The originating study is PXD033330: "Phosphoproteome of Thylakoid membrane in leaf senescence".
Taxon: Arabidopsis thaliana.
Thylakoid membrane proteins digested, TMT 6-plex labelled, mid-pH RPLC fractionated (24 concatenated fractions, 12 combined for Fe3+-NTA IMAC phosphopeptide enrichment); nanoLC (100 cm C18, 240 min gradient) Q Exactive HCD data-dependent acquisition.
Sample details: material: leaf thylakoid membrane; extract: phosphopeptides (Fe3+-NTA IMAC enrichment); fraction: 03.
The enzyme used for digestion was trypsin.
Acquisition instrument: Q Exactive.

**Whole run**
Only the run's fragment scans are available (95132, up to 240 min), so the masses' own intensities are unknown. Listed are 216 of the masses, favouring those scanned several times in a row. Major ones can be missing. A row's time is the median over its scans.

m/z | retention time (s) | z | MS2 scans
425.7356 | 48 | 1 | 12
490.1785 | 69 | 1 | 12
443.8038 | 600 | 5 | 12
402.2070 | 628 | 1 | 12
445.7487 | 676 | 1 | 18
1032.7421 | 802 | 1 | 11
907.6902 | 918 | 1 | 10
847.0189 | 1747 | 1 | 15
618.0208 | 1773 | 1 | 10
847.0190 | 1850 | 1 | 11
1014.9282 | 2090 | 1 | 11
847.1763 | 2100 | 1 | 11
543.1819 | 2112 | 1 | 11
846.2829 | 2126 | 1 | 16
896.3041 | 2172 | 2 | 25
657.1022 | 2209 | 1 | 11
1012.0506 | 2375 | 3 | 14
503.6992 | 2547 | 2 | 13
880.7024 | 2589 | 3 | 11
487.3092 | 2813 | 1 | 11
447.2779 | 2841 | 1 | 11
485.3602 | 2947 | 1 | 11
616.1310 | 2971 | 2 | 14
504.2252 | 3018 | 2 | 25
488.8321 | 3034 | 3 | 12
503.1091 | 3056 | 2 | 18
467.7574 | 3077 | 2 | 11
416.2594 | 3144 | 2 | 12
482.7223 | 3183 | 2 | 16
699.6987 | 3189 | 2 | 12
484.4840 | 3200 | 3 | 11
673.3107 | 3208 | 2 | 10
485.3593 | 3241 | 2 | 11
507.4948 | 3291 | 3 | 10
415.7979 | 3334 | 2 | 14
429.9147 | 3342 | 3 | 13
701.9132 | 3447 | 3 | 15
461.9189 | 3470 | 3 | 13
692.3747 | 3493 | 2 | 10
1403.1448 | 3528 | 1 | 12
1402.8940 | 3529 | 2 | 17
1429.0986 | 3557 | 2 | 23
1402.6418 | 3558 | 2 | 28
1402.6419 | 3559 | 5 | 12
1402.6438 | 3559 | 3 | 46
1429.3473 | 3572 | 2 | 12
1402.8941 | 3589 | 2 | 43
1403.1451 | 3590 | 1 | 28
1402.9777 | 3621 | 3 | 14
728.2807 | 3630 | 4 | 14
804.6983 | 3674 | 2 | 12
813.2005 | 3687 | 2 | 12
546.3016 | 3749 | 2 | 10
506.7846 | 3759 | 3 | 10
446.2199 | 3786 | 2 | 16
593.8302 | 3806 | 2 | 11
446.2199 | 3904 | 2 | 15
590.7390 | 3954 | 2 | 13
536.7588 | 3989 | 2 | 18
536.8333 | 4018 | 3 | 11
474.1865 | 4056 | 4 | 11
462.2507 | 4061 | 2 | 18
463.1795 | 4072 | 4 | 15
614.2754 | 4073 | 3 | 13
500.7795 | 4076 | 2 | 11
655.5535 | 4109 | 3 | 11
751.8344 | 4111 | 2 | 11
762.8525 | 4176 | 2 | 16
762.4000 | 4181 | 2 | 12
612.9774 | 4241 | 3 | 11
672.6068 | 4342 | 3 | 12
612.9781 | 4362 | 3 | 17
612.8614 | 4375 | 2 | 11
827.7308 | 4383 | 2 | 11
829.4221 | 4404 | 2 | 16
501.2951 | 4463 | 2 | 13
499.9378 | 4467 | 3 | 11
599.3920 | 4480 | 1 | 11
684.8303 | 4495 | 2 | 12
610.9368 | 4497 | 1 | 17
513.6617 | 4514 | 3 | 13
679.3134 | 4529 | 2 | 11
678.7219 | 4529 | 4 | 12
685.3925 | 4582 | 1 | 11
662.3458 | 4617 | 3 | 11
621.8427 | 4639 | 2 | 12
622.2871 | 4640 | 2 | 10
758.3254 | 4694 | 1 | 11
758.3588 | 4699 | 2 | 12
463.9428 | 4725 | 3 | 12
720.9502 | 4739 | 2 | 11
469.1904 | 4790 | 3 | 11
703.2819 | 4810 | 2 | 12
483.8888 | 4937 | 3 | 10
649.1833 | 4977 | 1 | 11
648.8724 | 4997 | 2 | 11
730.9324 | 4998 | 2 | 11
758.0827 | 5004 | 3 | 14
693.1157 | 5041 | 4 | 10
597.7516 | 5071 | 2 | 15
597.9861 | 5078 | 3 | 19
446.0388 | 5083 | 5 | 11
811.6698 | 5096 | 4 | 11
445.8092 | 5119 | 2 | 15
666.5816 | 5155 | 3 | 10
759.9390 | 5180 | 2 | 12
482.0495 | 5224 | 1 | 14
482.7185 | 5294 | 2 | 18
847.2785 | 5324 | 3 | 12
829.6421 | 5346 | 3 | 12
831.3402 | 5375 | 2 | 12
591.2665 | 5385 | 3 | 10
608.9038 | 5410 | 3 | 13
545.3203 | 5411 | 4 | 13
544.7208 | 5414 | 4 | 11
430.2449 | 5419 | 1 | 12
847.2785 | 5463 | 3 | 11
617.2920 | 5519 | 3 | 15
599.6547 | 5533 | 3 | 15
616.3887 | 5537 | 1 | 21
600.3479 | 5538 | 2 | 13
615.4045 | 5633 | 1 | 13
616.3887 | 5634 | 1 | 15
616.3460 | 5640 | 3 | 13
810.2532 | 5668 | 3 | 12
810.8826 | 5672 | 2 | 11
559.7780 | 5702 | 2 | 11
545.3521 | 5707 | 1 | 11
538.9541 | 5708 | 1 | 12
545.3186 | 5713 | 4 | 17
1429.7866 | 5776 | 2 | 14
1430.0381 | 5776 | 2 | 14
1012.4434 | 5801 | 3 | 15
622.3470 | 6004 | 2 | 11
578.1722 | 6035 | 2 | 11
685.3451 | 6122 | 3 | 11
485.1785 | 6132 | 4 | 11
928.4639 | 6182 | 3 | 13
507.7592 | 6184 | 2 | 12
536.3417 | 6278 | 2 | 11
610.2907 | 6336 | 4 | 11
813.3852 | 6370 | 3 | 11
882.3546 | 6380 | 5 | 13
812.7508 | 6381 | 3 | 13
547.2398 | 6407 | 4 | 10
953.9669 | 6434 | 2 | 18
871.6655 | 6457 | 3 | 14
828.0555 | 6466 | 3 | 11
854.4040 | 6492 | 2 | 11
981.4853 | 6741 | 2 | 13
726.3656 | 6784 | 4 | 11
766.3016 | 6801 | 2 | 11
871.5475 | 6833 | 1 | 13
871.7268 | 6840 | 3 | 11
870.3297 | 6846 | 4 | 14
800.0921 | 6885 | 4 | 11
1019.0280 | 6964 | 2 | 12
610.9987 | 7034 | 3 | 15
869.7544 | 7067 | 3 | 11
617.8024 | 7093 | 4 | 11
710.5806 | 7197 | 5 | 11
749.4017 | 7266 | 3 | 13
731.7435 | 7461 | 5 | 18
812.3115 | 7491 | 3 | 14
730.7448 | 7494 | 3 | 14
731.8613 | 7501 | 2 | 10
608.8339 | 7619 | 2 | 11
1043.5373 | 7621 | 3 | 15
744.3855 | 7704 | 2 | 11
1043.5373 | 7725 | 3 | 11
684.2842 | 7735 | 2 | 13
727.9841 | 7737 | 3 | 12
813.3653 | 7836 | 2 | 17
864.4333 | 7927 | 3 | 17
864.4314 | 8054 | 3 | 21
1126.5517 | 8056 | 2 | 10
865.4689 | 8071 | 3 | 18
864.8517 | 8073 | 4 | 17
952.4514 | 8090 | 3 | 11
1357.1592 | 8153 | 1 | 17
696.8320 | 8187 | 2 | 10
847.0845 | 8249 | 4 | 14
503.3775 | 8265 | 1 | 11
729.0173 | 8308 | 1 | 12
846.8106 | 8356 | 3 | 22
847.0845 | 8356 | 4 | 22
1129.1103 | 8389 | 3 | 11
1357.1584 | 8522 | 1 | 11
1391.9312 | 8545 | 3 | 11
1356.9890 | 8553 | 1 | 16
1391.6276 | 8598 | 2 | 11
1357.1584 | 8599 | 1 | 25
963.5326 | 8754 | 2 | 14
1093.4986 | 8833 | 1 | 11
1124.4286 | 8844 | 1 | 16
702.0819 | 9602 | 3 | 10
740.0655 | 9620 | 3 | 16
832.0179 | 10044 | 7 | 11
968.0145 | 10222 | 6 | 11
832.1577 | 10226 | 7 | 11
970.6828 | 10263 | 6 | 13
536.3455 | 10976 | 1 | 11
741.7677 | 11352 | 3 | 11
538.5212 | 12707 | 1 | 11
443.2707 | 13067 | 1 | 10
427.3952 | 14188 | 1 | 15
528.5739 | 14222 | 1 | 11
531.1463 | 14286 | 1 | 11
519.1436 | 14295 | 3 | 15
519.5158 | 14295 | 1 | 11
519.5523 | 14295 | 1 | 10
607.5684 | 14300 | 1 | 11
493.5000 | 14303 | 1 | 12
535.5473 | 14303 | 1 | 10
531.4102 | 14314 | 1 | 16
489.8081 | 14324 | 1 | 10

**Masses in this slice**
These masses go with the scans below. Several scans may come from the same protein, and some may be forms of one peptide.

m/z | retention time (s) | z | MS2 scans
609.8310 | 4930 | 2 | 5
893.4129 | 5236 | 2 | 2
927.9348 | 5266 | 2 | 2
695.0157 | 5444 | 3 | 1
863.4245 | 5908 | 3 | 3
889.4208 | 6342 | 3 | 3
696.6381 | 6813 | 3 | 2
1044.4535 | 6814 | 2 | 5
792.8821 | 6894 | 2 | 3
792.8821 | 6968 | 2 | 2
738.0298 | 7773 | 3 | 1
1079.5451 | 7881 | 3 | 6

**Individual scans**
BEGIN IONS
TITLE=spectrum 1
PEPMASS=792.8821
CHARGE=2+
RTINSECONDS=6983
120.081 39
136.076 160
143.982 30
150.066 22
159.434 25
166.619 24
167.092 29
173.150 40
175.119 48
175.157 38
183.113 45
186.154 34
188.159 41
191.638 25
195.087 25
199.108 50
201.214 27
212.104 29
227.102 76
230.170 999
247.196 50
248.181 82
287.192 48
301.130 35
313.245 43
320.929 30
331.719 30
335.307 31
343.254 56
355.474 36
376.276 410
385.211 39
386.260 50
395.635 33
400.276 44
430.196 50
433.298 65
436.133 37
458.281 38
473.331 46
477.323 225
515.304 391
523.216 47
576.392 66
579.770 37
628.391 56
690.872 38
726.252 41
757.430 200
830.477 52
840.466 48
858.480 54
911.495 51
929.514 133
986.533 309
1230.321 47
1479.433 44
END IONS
Peak assignments: b1+ (287.192); b2+ (400.276); b3+ (515.304); b4+ (628.391); b5+ (757.430); b6+ (858.480); b7+ (929.514); b8+ (986.533); b6-H2O+ (840.466); imm(Y) (136.076); whole tag (230.170)
Call: [TMT6plex]-GLDIETAGHYT[Phospho]V
Match probability: 0.50
Could also be: [TMT6plex]-GLDIETAGHY[Phospho]TV, 0.45
The site of the modification is ambiguous.
From: ATPase 3, plasma membrane-type (AHA3, P20431)

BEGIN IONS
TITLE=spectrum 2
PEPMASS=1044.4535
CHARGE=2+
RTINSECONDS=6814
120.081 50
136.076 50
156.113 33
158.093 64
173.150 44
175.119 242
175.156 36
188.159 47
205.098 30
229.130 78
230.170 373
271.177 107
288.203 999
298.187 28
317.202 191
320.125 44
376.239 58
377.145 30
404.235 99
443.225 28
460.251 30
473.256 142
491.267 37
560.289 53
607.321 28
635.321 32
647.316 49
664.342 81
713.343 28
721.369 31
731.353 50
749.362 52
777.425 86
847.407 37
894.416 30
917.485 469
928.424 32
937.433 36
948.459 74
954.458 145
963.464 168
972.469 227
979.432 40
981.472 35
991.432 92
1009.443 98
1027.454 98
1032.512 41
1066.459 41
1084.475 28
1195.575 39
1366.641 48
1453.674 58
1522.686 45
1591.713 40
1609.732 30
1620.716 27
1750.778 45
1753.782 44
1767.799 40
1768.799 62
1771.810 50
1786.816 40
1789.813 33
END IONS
Peak assignments: y1+ (175.119); y2+ (288.203); y4+ (460.251); y5+ (607.321); y6+ (664.342); y7+ (777.425); b1+ (317.202); b2+ (404.235); b3+ (491.267); y1-NH3+ (158.093); y2-NH3+ (271.177); y4-NH3+ (443.225); y6-NH3+ (647.316); y9-CH4SO+ (917.485); y9-H2O+ (963.464); y10-CH4SO+ (1032.512); y11-CH4SO+ (1195.575); y13-CH4SO+ (1366.641); b3-H2O+ (473.256); b4-H3PO4+ (560.289); b6-H3PO4+ (731.353); b7-H3PO4+ (894.416); b8-H3PO4+ (1009.443); b9-H3PO4+ (1066.459); a2+ (376.239); GF internal (205.098); FGD internal (320.125); GFGD internal (377.145); imm(F) (120.081); imm(Y) (136.076); whole tag (230.170)
Call: [TMT6plex]-SSSS[Phospho]GNYDGM[Oxidation]LGFGDLR
Match probability: 0.90
Could also be: [TMT6plex]-SSS[Phospho]SGNYDGM[Oxidation]LGFGDLR, 0.05
The site of the modification is ambiguous.
From: Protein PAT1 homolog (PAT1, Q0WPK4)

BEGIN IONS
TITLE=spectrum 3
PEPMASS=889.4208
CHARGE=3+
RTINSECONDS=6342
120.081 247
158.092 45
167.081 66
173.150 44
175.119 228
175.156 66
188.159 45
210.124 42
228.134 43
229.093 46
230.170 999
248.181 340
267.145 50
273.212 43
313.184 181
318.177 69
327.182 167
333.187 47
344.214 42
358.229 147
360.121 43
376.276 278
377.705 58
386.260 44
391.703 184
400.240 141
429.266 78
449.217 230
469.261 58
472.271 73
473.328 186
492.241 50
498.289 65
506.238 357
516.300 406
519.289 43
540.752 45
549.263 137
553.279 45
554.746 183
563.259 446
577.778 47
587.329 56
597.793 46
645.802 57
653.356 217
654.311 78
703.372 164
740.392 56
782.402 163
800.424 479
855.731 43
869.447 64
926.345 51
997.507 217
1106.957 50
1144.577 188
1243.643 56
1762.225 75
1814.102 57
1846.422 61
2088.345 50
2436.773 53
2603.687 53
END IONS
Peak assignments: y1+ (175.119); y3+ (333.187); y5+ (519.289); y7+ (703.372); y8+ (800.424); b1+ (358.229); b2+ (429.266); b3+ (516.300); b4+ (653.356); b4++ (327.182); b5+ (782.402); b5++ (391.703); b6++ (449.217); b7++ (506.238); b8++ (563.259); y1-NH3+ (158.092); y9-H3PO4+ (869.447); y11-H3PO4+ (997.507); y12-H3PO4+ (1144.577); y13-H3PO4+ (1243.643); b3-H2O+ (498.289); b4-H2O++ (318.177); b8-NH3++ (554.746); b10-H2O++ (654.311); NL internal (228.134); NN internal (229.093); imm(F) (120.081); whole tag (230.170)
Call: [TMT6plex]-QASHEDNNLSVFGAS[Phospho]PPSSVASR
Match probability: 0.99
From: Pumilio homolog 5 (APUM5, Q9LJX4)

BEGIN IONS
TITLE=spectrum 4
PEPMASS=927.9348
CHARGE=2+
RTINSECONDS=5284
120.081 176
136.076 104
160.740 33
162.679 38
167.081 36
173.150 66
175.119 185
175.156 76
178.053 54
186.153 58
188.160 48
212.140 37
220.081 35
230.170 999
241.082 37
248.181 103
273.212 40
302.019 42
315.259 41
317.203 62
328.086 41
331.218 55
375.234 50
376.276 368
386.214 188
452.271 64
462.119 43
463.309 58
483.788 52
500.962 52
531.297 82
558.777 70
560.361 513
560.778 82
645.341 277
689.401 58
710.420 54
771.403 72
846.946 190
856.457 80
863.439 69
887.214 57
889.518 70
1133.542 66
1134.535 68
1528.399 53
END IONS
Peak assignments: y1+ (376.276); y2+ (463.309); y3+ (560.361); y4+ (689.401); y6+ (889.518); b1+ (317.203); imm(Y) (136.076); whole tag (230.170)
Call: [TMT6plex]-SY[Phospho]GSM[Oxidation]DSLEPSK[TMT6plex]
Match probability: 0.60
Could also be: [TMT6plex]-SYGS[Phospho]M[Oxidation]DSLEPSK[TMT6plex], 0.35
The site of the modification is ambiguous.
From: AT5G14540 protein (At5g14540, B9DHK3)

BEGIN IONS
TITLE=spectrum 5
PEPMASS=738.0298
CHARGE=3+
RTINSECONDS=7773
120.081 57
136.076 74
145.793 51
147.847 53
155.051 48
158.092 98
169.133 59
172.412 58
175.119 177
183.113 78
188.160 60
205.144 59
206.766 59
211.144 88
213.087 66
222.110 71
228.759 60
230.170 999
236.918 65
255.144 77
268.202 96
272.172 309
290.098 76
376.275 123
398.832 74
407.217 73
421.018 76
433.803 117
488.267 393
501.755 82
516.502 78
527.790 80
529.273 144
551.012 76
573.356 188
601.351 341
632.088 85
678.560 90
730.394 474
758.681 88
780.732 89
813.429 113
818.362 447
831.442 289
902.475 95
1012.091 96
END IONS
Peak assignments: y1+ (175.119); y2+ (272.172); y4+ (529.273); y7+ (818.362); b4+ (488.267); b5+ (601.351); b6+ (730.394); b7+ (831.442); b8+ (902.475); y1-NH3+ (158.092); y2-NH3+ (255.144); b7-H2O+ (813.429); a5+ (573.356); SSD internal (290.098); whole tag (230.170)
Call: [TMT6plex]-SGGGLETALS[Phospho]LVSSDQEPR
Match probability: 0.98
From: Protein OBERON 2 (OBE2, Q9LUB7)

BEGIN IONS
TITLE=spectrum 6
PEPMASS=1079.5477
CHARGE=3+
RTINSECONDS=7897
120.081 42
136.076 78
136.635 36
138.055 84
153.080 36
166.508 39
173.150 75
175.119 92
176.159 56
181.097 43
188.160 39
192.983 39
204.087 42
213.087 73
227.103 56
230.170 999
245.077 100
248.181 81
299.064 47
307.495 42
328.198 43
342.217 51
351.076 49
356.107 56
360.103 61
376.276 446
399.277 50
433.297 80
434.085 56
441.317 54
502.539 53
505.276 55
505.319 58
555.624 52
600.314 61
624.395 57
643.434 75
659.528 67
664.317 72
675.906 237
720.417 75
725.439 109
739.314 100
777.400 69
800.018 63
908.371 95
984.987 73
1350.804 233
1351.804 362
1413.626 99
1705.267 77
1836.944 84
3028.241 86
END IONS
Peak assignments: y1+ (376.276); y2+ (505.319); y7+ (1350.804); y7++ (675.906); y8++ (725.439); b4+ (664.317); b5+ (777.400); DED internal (360.103); imm(Y) (136.076); whole tag (230.170); y7+ isotope (1351.804)
Call: [TMT6plex]-TEM[Oxidation]GLT[Phospho]EEDEDVLVPVYK[TMT6plex]EEK[TMT6plex]
Match probability: 0.90
From: Protein TIC 100 (TIC100, Q8LPR8)

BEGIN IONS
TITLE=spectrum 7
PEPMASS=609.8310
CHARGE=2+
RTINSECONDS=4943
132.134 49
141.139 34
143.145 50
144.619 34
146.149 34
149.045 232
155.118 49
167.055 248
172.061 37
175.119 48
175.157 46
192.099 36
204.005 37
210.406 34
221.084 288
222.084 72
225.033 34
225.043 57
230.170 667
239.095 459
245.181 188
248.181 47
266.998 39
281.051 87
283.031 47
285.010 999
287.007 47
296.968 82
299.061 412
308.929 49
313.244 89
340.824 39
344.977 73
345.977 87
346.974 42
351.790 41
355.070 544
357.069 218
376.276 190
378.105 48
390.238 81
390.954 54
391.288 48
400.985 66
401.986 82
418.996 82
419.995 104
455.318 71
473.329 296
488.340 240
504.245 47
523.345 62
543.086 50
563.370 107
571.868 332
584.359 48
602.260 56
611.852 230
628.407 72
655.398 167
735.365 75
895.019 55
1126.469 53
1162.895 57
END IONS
Peak assignments: no assignments
Call: unknown

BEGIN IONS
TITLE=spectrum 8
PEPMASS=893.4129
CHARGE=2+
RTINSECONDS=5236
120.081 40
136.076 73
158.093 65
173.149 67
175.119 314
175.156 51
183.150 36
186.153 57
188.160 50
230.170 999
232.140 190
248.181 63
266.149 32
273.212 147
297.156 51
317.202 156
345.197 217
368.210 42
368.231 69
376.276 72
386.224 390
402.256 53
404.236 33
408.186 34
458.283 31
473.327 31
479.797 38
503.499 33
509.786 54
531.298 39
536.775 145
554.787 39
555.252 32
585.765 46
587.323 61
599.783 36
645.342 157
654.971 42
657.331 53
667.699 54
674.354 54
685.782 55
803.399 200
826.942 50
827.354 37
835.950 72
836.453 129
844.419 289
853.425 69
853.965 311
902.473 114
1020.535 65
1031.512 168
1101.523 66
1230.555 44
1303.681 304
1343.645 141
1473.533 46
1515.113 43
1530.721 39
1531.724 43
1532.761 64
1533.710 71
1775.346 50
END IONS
Peak assignments: y1+ (175.119); y2+ (232.140); b1+ (345.197); b2+ (458.283); b3+ (587.323); b4+ (674.354); b5+ (803.399); b6+ (902.473); b7+ (1031.512); y1-NH3+ (158.093); y6-H3PO4+ (657.331); y10-H3PO4+ (1101.523); y11-H3PO4+ (1230.555); y12-H3PO4+ (1343.645); a1+ (317.202); precursor-H3PO4++ (844.419); whole tag (230.170)
Call: [TMT6plex]-DIESEVEVS[Phospho]QEGR
Match probability: 0.99
From: Acyl-CoA-binding domain-containing protein 4 (ACBP4, Q9MA55)

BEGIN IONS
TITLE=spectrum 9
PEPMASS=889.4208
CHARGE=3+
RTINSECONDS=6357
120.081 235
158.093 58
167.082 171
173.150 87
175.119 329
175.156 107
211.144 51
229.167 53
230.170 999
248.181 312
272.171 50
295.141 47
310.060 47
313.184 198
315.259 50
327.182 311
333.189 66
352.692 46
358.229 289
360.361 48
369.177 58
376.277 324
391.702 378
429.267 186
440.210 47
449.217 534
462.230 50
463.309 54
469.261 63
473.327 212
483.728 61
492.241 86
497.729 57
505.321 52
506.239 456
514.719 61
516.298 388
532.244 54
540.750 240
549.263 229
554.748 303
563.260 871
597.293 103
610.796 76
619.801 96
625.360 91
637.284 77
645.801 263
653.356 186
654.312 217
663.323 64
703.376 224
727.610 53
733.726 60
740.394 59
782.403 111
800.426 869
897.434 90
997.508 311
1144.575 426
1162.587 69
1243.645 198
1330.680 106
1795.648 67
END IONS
The same precursor as scan 3 and at about the same time. Shared peaks include scan 3's b5++, b6++, b7++, b8++, y1+, y3+, y7+ and y8+.
Peak assignments: y1+ (175.119); y3+ (333.189); y7+ (703.376); y8+ (800.426); b1+ (358.229); b2+ (429.267); b3+ (516.298); b4+ (653.356); b4++ (327.182); b5+ (782.403); b5++ (391.702); b6+ (897.434); b6++ (449.217); b7++ (506.239); b8++ (563.260); b9++ (619.801); b10++ (663.323); y1-NH3+ (158.093); y11-H3PO4+ (997.508); y12-H3PO4+ (1144.575); y13-H3PO4+ (1243.645); y14-H3PO4+ (1330.680); b6-H2O++ (440.210); b7-NH3++ (497.729); b8-NH3++ (554.748); b9-H2O++ (610.796); b10-H2O++ (654.312); a4+ (625.360); PPSS internal (369.177); imm(F) (120.081); whole tag (230.170)
Call: [TMT6plex]-QASHEDNNLSVFGAS[Phospho]PPSSVASR
Match probability: 0.99
From: Pumilio homolog 5 (APUM5, Q9LJX4)

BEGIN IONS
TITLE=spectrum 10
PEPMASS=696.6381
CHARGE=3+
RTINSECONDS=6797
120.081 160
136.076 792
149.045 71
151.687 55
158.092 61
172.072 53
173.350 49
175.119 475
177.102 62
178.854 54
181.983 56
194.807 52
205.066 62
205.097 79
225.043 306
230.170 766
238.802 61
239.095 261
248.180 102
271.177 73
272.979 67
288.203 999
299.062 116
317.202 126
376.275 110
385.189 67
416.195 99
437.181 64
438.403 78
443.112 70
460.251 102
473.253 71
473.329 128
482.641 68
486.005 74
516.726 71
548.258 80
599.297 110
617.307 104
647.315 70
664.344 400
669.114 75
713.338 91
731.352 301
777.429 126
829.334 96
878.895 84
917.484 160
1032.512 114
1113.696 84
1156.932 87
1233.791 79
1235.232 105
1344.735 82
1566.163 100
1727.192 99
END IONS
Peak assignments: y1+ (175.119); y2+ (288.203); y4+ (460.251); y6+ (664.344); y7+ (777.429); b1+ (317.202); b6+ (829.334); y1-NH3+ (158.092); y2-NH3+ (271.177); y6-NH3+ (647.315); y9-CH4SO+ (917.484); y10-CH4SO+ (1032.512); b3-H3PO4+ (473.253); b5-H3PO4+ (617.307); b6-H3PO4+ (731.352); GN internal (172.072); GF-CO internal (177.102); GM[Oxidation] internal (205.066); GF internal (205.097); imm(F) (120.081); imm(Y) (136.076); whole tag (230.170)
Call: [TMT6plex]-SSS[Phospho]SGNYDGM[Oxidation]LGFGDLR
Match probability: 0.40
Could also be: [TMT6plex]-SS[Phospho]SSGNYDGM[Oxidation]LGFGDLR, 0.35; [TMT6plex]-SSSS[Phospho]GNYDGM[Oxidation]LGFGDLR, 0.25
The site of the modification is ambiguous.
From: Protein PAT1 homolog (PAT1, Q0WPK4)

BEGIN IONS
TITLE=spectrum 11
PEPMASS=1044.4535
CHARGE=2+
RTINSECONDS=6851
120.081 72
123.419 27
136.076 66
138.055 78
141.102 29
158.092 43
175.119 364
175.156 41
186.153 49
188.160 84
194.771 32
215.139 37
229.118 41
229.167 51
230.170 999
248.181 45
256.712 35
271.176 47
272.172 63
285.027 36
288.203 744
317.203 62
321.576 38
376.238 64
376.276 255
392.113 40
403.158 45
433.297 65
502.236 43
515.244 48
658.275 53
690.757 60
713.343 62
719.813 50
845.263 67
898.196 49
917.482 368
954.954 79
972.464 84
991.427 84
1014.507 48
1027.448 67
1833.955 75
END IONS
Peak assignments: y1+ (175.119); y2+ (288.203); b1+ (317.203); b4+ (658.275); y1-NH3+ (158.092); y2-NH3+ (271.176); y9-CH4SO+ (917.482); a2+ (376.238); imm(F) (120.081); imm(Y) (136.076); whole tag (230.170)
Call: [TMT6plex]-SSSS[Phospho]GNYDGM[Oxidation]LGFGDLR
Match probability: 0.25
Could also be: [TMT6plex]-SS[Phospho]SSGNYDGM[Oxidation]LGFGDLR, 0.25; [TMT6plex]-SSS[Phospho]SGNYDGM[Oxidation]LGFGDLR, 0.20; [TMT6plex]-SSSSGNY[Phospho]DGM[Oxidation]LGFGDLR, 0.15
The site of the modification is ambiguous.
From: Protein PAT1 homolog (PAT1, Q0WPK4)

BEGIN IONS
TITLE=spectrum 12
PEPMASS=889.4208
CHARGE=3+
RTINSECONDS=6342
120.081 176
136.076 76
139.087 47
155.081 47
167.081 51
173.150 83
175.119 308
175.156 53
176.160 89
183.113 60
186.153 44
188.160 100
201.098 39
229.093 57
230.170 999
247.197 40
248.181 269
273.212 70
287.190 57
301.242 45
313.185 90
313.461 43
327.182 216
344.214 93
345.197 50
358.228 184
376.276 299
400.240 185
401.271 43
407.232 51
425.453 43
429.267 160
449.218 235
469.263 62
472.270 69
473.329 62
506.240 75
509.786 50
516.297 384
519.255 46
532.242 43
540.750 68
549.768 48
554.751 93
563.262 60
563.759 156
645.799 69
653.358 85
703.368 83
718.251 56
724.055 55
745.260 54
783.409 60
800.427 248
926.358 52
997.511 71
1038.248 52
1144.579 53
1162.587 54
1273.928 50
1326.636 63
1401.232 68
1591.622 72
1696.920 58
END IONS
The same precursor as scan 3 and at about the same time. The peaks in common include scan 3's b4+, b4++, b6++, b7++, b8++, y1+, y7+ and y8+.
Peak assignments: y1+ (175.119); y7+ (703.368); y8+ (800.427); b1+ (358.228); b2+ (429.267); b3+ (516.297); b4+ (653.358); b4++ (327.182); b6++ (449.218); b7++ (506.240); b8++ (563.262); y8-NH3+ (783.409); y11-H3PO4+ (997.511); y12-H3PO4+ (1144.579); b8-NH3++ (554.751); a2+ (401.271); imm(F) (120.081); whole tag (230.170)
Call: [TMT6plex]-QASHEDNNLSVFGAS[Phospho]PPSSVASR
Match probability: 0.90
Could also be: [TMT6plex]-QASHEDNNLS[Phospho]VFGASPPSSVASR, 0.10
The site of the modification is ambiguous.
From: Pumilio homolog 5 (APUM5, Q9LJX4)

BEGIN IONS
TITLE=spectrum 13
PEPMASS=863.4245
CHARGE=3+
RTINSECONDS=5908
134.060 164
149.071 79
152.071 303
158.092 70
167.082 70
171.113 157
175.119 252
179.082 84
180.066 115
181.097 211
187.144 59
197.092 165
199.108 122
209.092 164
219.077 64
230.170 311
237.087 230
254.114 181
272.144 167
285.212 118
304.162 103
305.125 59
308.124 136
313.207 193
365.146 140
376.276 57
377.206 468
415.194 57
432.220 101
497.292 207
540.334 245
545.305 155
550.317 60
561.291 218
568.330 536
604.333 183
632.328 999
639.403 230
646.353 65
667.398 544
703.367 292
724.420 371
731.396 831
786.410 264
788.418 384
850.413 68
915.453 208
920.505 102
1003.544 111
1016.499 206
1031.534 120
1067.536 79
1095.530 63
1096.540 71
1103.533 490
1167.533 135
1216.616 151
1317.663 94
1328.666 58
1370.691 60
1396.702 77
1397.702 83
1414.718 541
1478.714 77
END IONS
Peak assignments: y1+ (175.119); b4+ (703.367); y1-NH3+ (158.092); y2-H2O+ (313.207); whole tag (230.170)
Call: [TMT6plex]-SRDDGNDIMHIPDGMEFPRR at M+1
Match probability: 0.10
Could also be: [TMT6plex]-QASHEDNN[Deamidated]LSVFGASPPSSVASR at M+1, 0.10; [TMT6plex]-QASHEDN[Deamidated]NLSVFGASPPSSVASR at M+1, 0.10

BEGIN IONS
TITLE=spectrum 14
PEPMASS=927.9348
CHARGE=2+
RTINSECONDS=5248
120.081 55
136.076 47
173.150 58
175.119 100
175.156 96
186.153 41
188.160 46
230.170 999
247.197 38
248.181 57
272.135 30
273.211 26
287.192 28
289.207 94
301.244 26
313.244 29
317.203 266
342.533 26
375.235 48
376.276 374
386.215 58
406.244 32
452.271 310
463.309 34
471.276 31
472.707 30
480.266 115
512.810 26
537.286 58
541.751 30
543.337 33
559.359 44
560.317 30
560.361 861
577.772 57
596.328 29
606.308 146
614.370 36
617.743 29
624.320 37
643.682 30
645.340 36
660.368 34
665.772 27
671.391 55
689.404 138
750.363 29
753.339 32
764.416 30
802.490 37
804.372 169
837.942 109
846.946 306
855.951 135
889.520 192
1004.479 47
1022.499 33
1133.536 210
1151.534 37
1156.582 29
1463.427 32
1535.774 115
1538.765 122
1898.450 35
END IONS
Peak assignments: y1+ (376.276); y2+ (463.309); y3+ (560.361); y4+ (689.404); y5+ (802.490); y6+ (889.520); b1+ (317.203); b2+ (480.266); b3+ (537.286); y3-NH3+ (543.337); y4-H2O+ (671.391); b4-H3PO4+ (606.308); b5-H3PO4+ (753.339); a1+ (289.207); a2+ (452.271); imm(Y) (136.076); whole tag (230.170)
Call: [TMT6plex]-SYGS[Phospho]M[Oxidation]DSLEPSK[TMT6plex]
Match probability: 0.95
Could also be: [TMT6plex]-SYGSM[Oxidation]DS[Phospho]LEPSK[TMT6plex], 0.05
The site of the modification is ambiguous.
From: AT5G14540 protein (At5g14540, B9DHK3)

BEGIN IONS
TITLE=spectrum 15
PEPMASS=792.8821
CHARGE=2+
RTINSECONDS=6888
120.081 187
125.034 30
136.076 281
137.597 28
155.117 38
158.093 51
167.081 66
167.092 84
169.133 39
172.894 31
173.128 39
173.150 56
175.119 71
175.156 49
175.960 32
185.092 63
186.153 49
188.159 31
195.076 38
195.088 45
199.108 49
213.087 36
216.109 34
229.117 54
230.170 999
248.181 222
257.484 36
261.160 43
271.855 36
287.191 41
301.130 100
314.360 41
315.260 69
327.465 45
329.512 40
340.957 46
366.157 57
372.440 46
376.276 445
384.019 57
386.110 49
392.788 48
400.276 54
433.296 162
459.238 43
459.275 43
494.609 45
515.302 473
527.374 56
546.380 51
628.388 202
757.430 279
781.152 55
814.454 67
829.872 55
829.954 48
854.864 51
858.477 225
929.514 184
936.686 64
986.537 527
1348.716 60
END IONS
Peak assignments: b1+ (287.191); b2+ (400.276); b3+ (515.302); b4+ (628.388); b5+ (757.430); b6+ (858.477); b7+ (929.514); b8+ (986.537); imm(Y) (136.076); whole tag (230.170)
Call: [TMT6plex]-GLDIETAGHYT[Phospho]V
Match probability: 0.55
Could also be: [TMT6plex]-GLDIETAGHY[Phospho]TV, 0.45
The site of the modification is ambiguous.
From: ATPase 3, plasma membrane-type (AHA3, P20431)

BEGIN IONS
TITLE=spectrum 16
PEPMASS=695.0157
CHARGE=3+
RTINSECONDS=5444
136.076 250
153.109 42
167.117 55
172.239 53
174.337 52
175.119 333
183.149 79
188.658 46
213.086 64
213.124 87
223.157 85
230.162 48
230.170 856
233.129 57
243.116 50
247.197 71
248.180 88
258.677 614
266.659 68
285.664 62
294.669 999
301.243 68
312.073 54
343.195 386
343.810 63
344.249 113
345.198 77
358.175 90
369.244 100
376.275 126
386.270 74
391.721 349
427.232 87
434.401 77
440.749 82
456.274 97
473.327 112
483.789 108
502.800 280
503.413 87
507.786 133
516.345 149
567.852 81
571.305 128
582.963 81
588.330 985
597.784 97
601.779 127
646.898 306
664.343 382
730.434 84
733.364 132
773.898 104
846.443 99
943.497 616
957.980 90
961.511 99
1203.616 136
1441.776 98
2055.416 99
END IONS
Peak assignments: y1+ (175.119); y5+ (664.343); b1+ (386.270); b3+ (588.330); b3++ (294.669); b4++ (343.195); b5++ (391.721); y6-H3PO4+ (733.364); y7-H3PO4+ (846.443); y8-H3PO4+ (943.497); y10-H3PO4+ (1203.616); b2-NH3+ (456.274); b3-NH3+ (571.305); b3-H2O++ (285.664); DP internal (213.086); PPY internal (358.175); imm(Y) (136.076); whole tag (230.170)
Call: [TMT6plex]-RSDPPPYPIS[Phospho]PTYQR
Match probability: 0.99
From: hypothetical protein (At2g30710, A0A178VNP5)

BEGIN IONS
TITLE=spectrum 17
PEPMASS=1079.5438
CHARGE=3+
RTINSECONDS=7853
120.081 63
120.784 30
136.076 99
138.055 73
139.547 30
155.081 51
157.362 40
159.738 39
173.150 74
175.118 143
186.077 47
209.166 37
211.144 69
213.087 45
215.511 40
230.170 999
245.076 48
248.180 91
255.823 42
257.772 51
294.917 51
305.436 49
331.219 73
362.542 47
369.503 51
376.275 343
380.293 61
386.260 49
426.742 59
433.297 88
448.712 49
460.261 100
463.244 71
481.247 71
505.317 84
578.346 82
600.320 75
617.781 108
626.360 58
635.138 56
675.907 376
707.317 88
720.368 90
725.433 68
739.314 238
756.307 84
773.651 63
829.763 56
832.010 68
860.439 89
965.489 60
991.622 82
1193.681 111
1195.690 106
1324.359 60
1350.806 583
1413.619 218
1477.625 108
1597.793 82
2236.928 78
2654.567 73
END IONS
Same precursor as scan 6. Recurring here: that scan's y1+, y2+, y7+ and y7++.
Peak assignments: y1+ (376.275); y2+ (505.317); y4+ (991.622); y7+ (1350.806); y7++ (675.907); b1+ (331.219); b2+ (460.261); b4-CH4SO+ (600.320); b6-H3PO4+ (860.439); b11-H3PO4+ (1477.625); imm(Y) (136.076); whole tag (230.170)
Call: [TMT6plex]-TEM[Oxidation]GLT[Phospho]EEDEDVLVPVYK[TMT6plex]EEK[TMT6plex]
Match probability: 0.90
From: Protein TIC 100 (TIC100, Q8LPR8)

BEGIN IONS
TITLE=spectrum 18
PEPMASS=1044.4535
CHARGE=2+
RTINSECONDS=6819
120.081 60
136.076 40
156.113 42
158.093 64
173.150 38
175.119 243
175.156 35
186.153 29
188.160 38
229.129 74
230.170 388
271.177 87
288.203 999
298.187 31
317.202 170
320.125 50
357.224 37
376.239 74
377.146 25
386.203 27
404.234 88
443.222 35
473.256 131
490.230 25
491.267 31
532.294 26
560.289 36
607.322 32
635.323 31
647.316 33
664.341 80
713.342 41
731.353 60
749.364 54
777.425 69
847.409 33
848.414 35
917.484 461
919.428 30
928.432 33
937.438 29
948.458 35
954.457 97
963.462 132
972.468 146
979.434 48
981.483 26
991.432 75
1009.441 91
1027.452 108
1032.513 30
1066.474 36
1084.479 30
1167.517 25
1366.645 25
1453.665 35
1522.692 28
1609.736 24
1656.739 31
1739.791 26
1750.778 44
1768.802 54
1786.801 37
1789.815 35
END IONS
Same precursor as scan 2 and at about the same time. Recurring here: that scan's b1+, b2+, b3+, y1+, y2+, y5+, y6+ and y7+.
Peak assignments: y1+ (175.119); y2+ (288.203); y5+ (607.322); y6+ (664.341); y7+ (777.425); y9+ (981.483); b1+ (317.202); b2+ (404.234); b3+ (491.267); y1-NH3+ (158.093); y2-NH3+ (271.177); y3-NH3+ (386.203); y4-NH3+ (443.222); y6-NH3+ (647.316); y9-CH4SO+ (917.484); y10-CH4SO+ (1032.513); y13-CH4SO+ (1366.645); b3-H2O+ (473.256); b4-H3PO4+ (560.289); b6-H3PO4+ (731.353); b8-H3PO4+ (1009.441); b9-H3PO4+ (1066.474); a2+ (376.239); FGD internal (320.125); GFGD internal (377.146); imm(F) (120.081); imm(Y) (136.076); whole tag (230.170)
Call: [TMT6plex]-SSSS[Phospho]GNYDGM[Oxidation]LGFGDLR
Match probability: 0.60
Could also be: [TMT6plex]-SSSSGNY[Phospho]DGM[Oxidation]LGFGDLR, 0.35
The site of the modification is ambiguous.
From: Protein PAT1 homolog (PAT1, Q0WPK4)

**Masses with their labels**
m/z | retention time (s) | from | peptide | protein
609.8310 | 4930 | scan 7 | unlabelled | -
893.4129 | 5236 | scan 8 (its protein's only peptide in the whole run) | [TMT6plex]-DIESEVEVS[Phospho]QEGR | ACBP4 (rests on one peptide)
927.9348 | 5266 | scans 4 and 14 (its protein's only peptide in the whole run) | [TMT6plex]-SYGS[Phospho]M[Oxidation]DSLEPSK[TMT6plex] (site uncertain) | AT5G14540 protein (B9DHK3) (rests on one peptide)
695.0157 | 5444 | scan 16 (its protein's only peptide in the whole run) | [TMT6plex]-RSDPPPYPIS[Phospho]PTYQR | hypothetical protein (A0A178VNP5) (rests on one peptide)
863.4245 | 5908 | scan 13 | [TMT6plex]-SRDDGNDIMHIPDGMEFPRR at M+1 (only a guess) | -
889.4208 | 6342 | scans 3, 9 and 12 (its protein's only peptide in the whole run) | [TMT6plex]-QASHEDNNLSVFGAS[Phospho]PPSSVASR | APUM5 (rests on one peptide)
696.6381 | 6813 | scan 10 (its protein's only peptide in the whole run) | [TMT6plex]-SSS[Phospho]SGNYDGM[Oxidation]LGFGDLR (site uncertain) | PAT1 (rests on one peptide)
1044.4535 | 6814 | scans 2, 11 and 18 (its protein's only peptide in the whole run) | [TMT6plex]-SSSS[Phospho]GNYDGM[Oxidation]LGFGDLR (site uncertain) | PAT1 (rests on one peptide)
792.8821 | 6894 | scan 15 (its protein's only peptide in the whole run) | [TMT6plex]-GLDIETAGHYT[Phospho]V (site uncertain) | AHA3 (rests on one peptide)
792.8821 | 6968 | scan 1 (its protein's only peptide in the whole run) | [TMT6plex]-GLDIETAGHYT[Phospho]V (site uncertain) | AHA3 (rests on one peptide)
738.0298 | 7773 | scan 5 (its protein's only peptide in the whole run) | [TMT6plex]-SGGGLETALS[Phospho]LVSSDQEPR | OBE2 (rests on one peptide)
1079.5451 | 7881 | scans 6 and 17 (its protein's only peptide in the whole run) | [TMT6plex]-TEM[Oxidation]GLT[Phospho]EEDEDVLVPVYK[TMT6plex]EEK[TMT6plex] | TIC100 (rests on one peptide)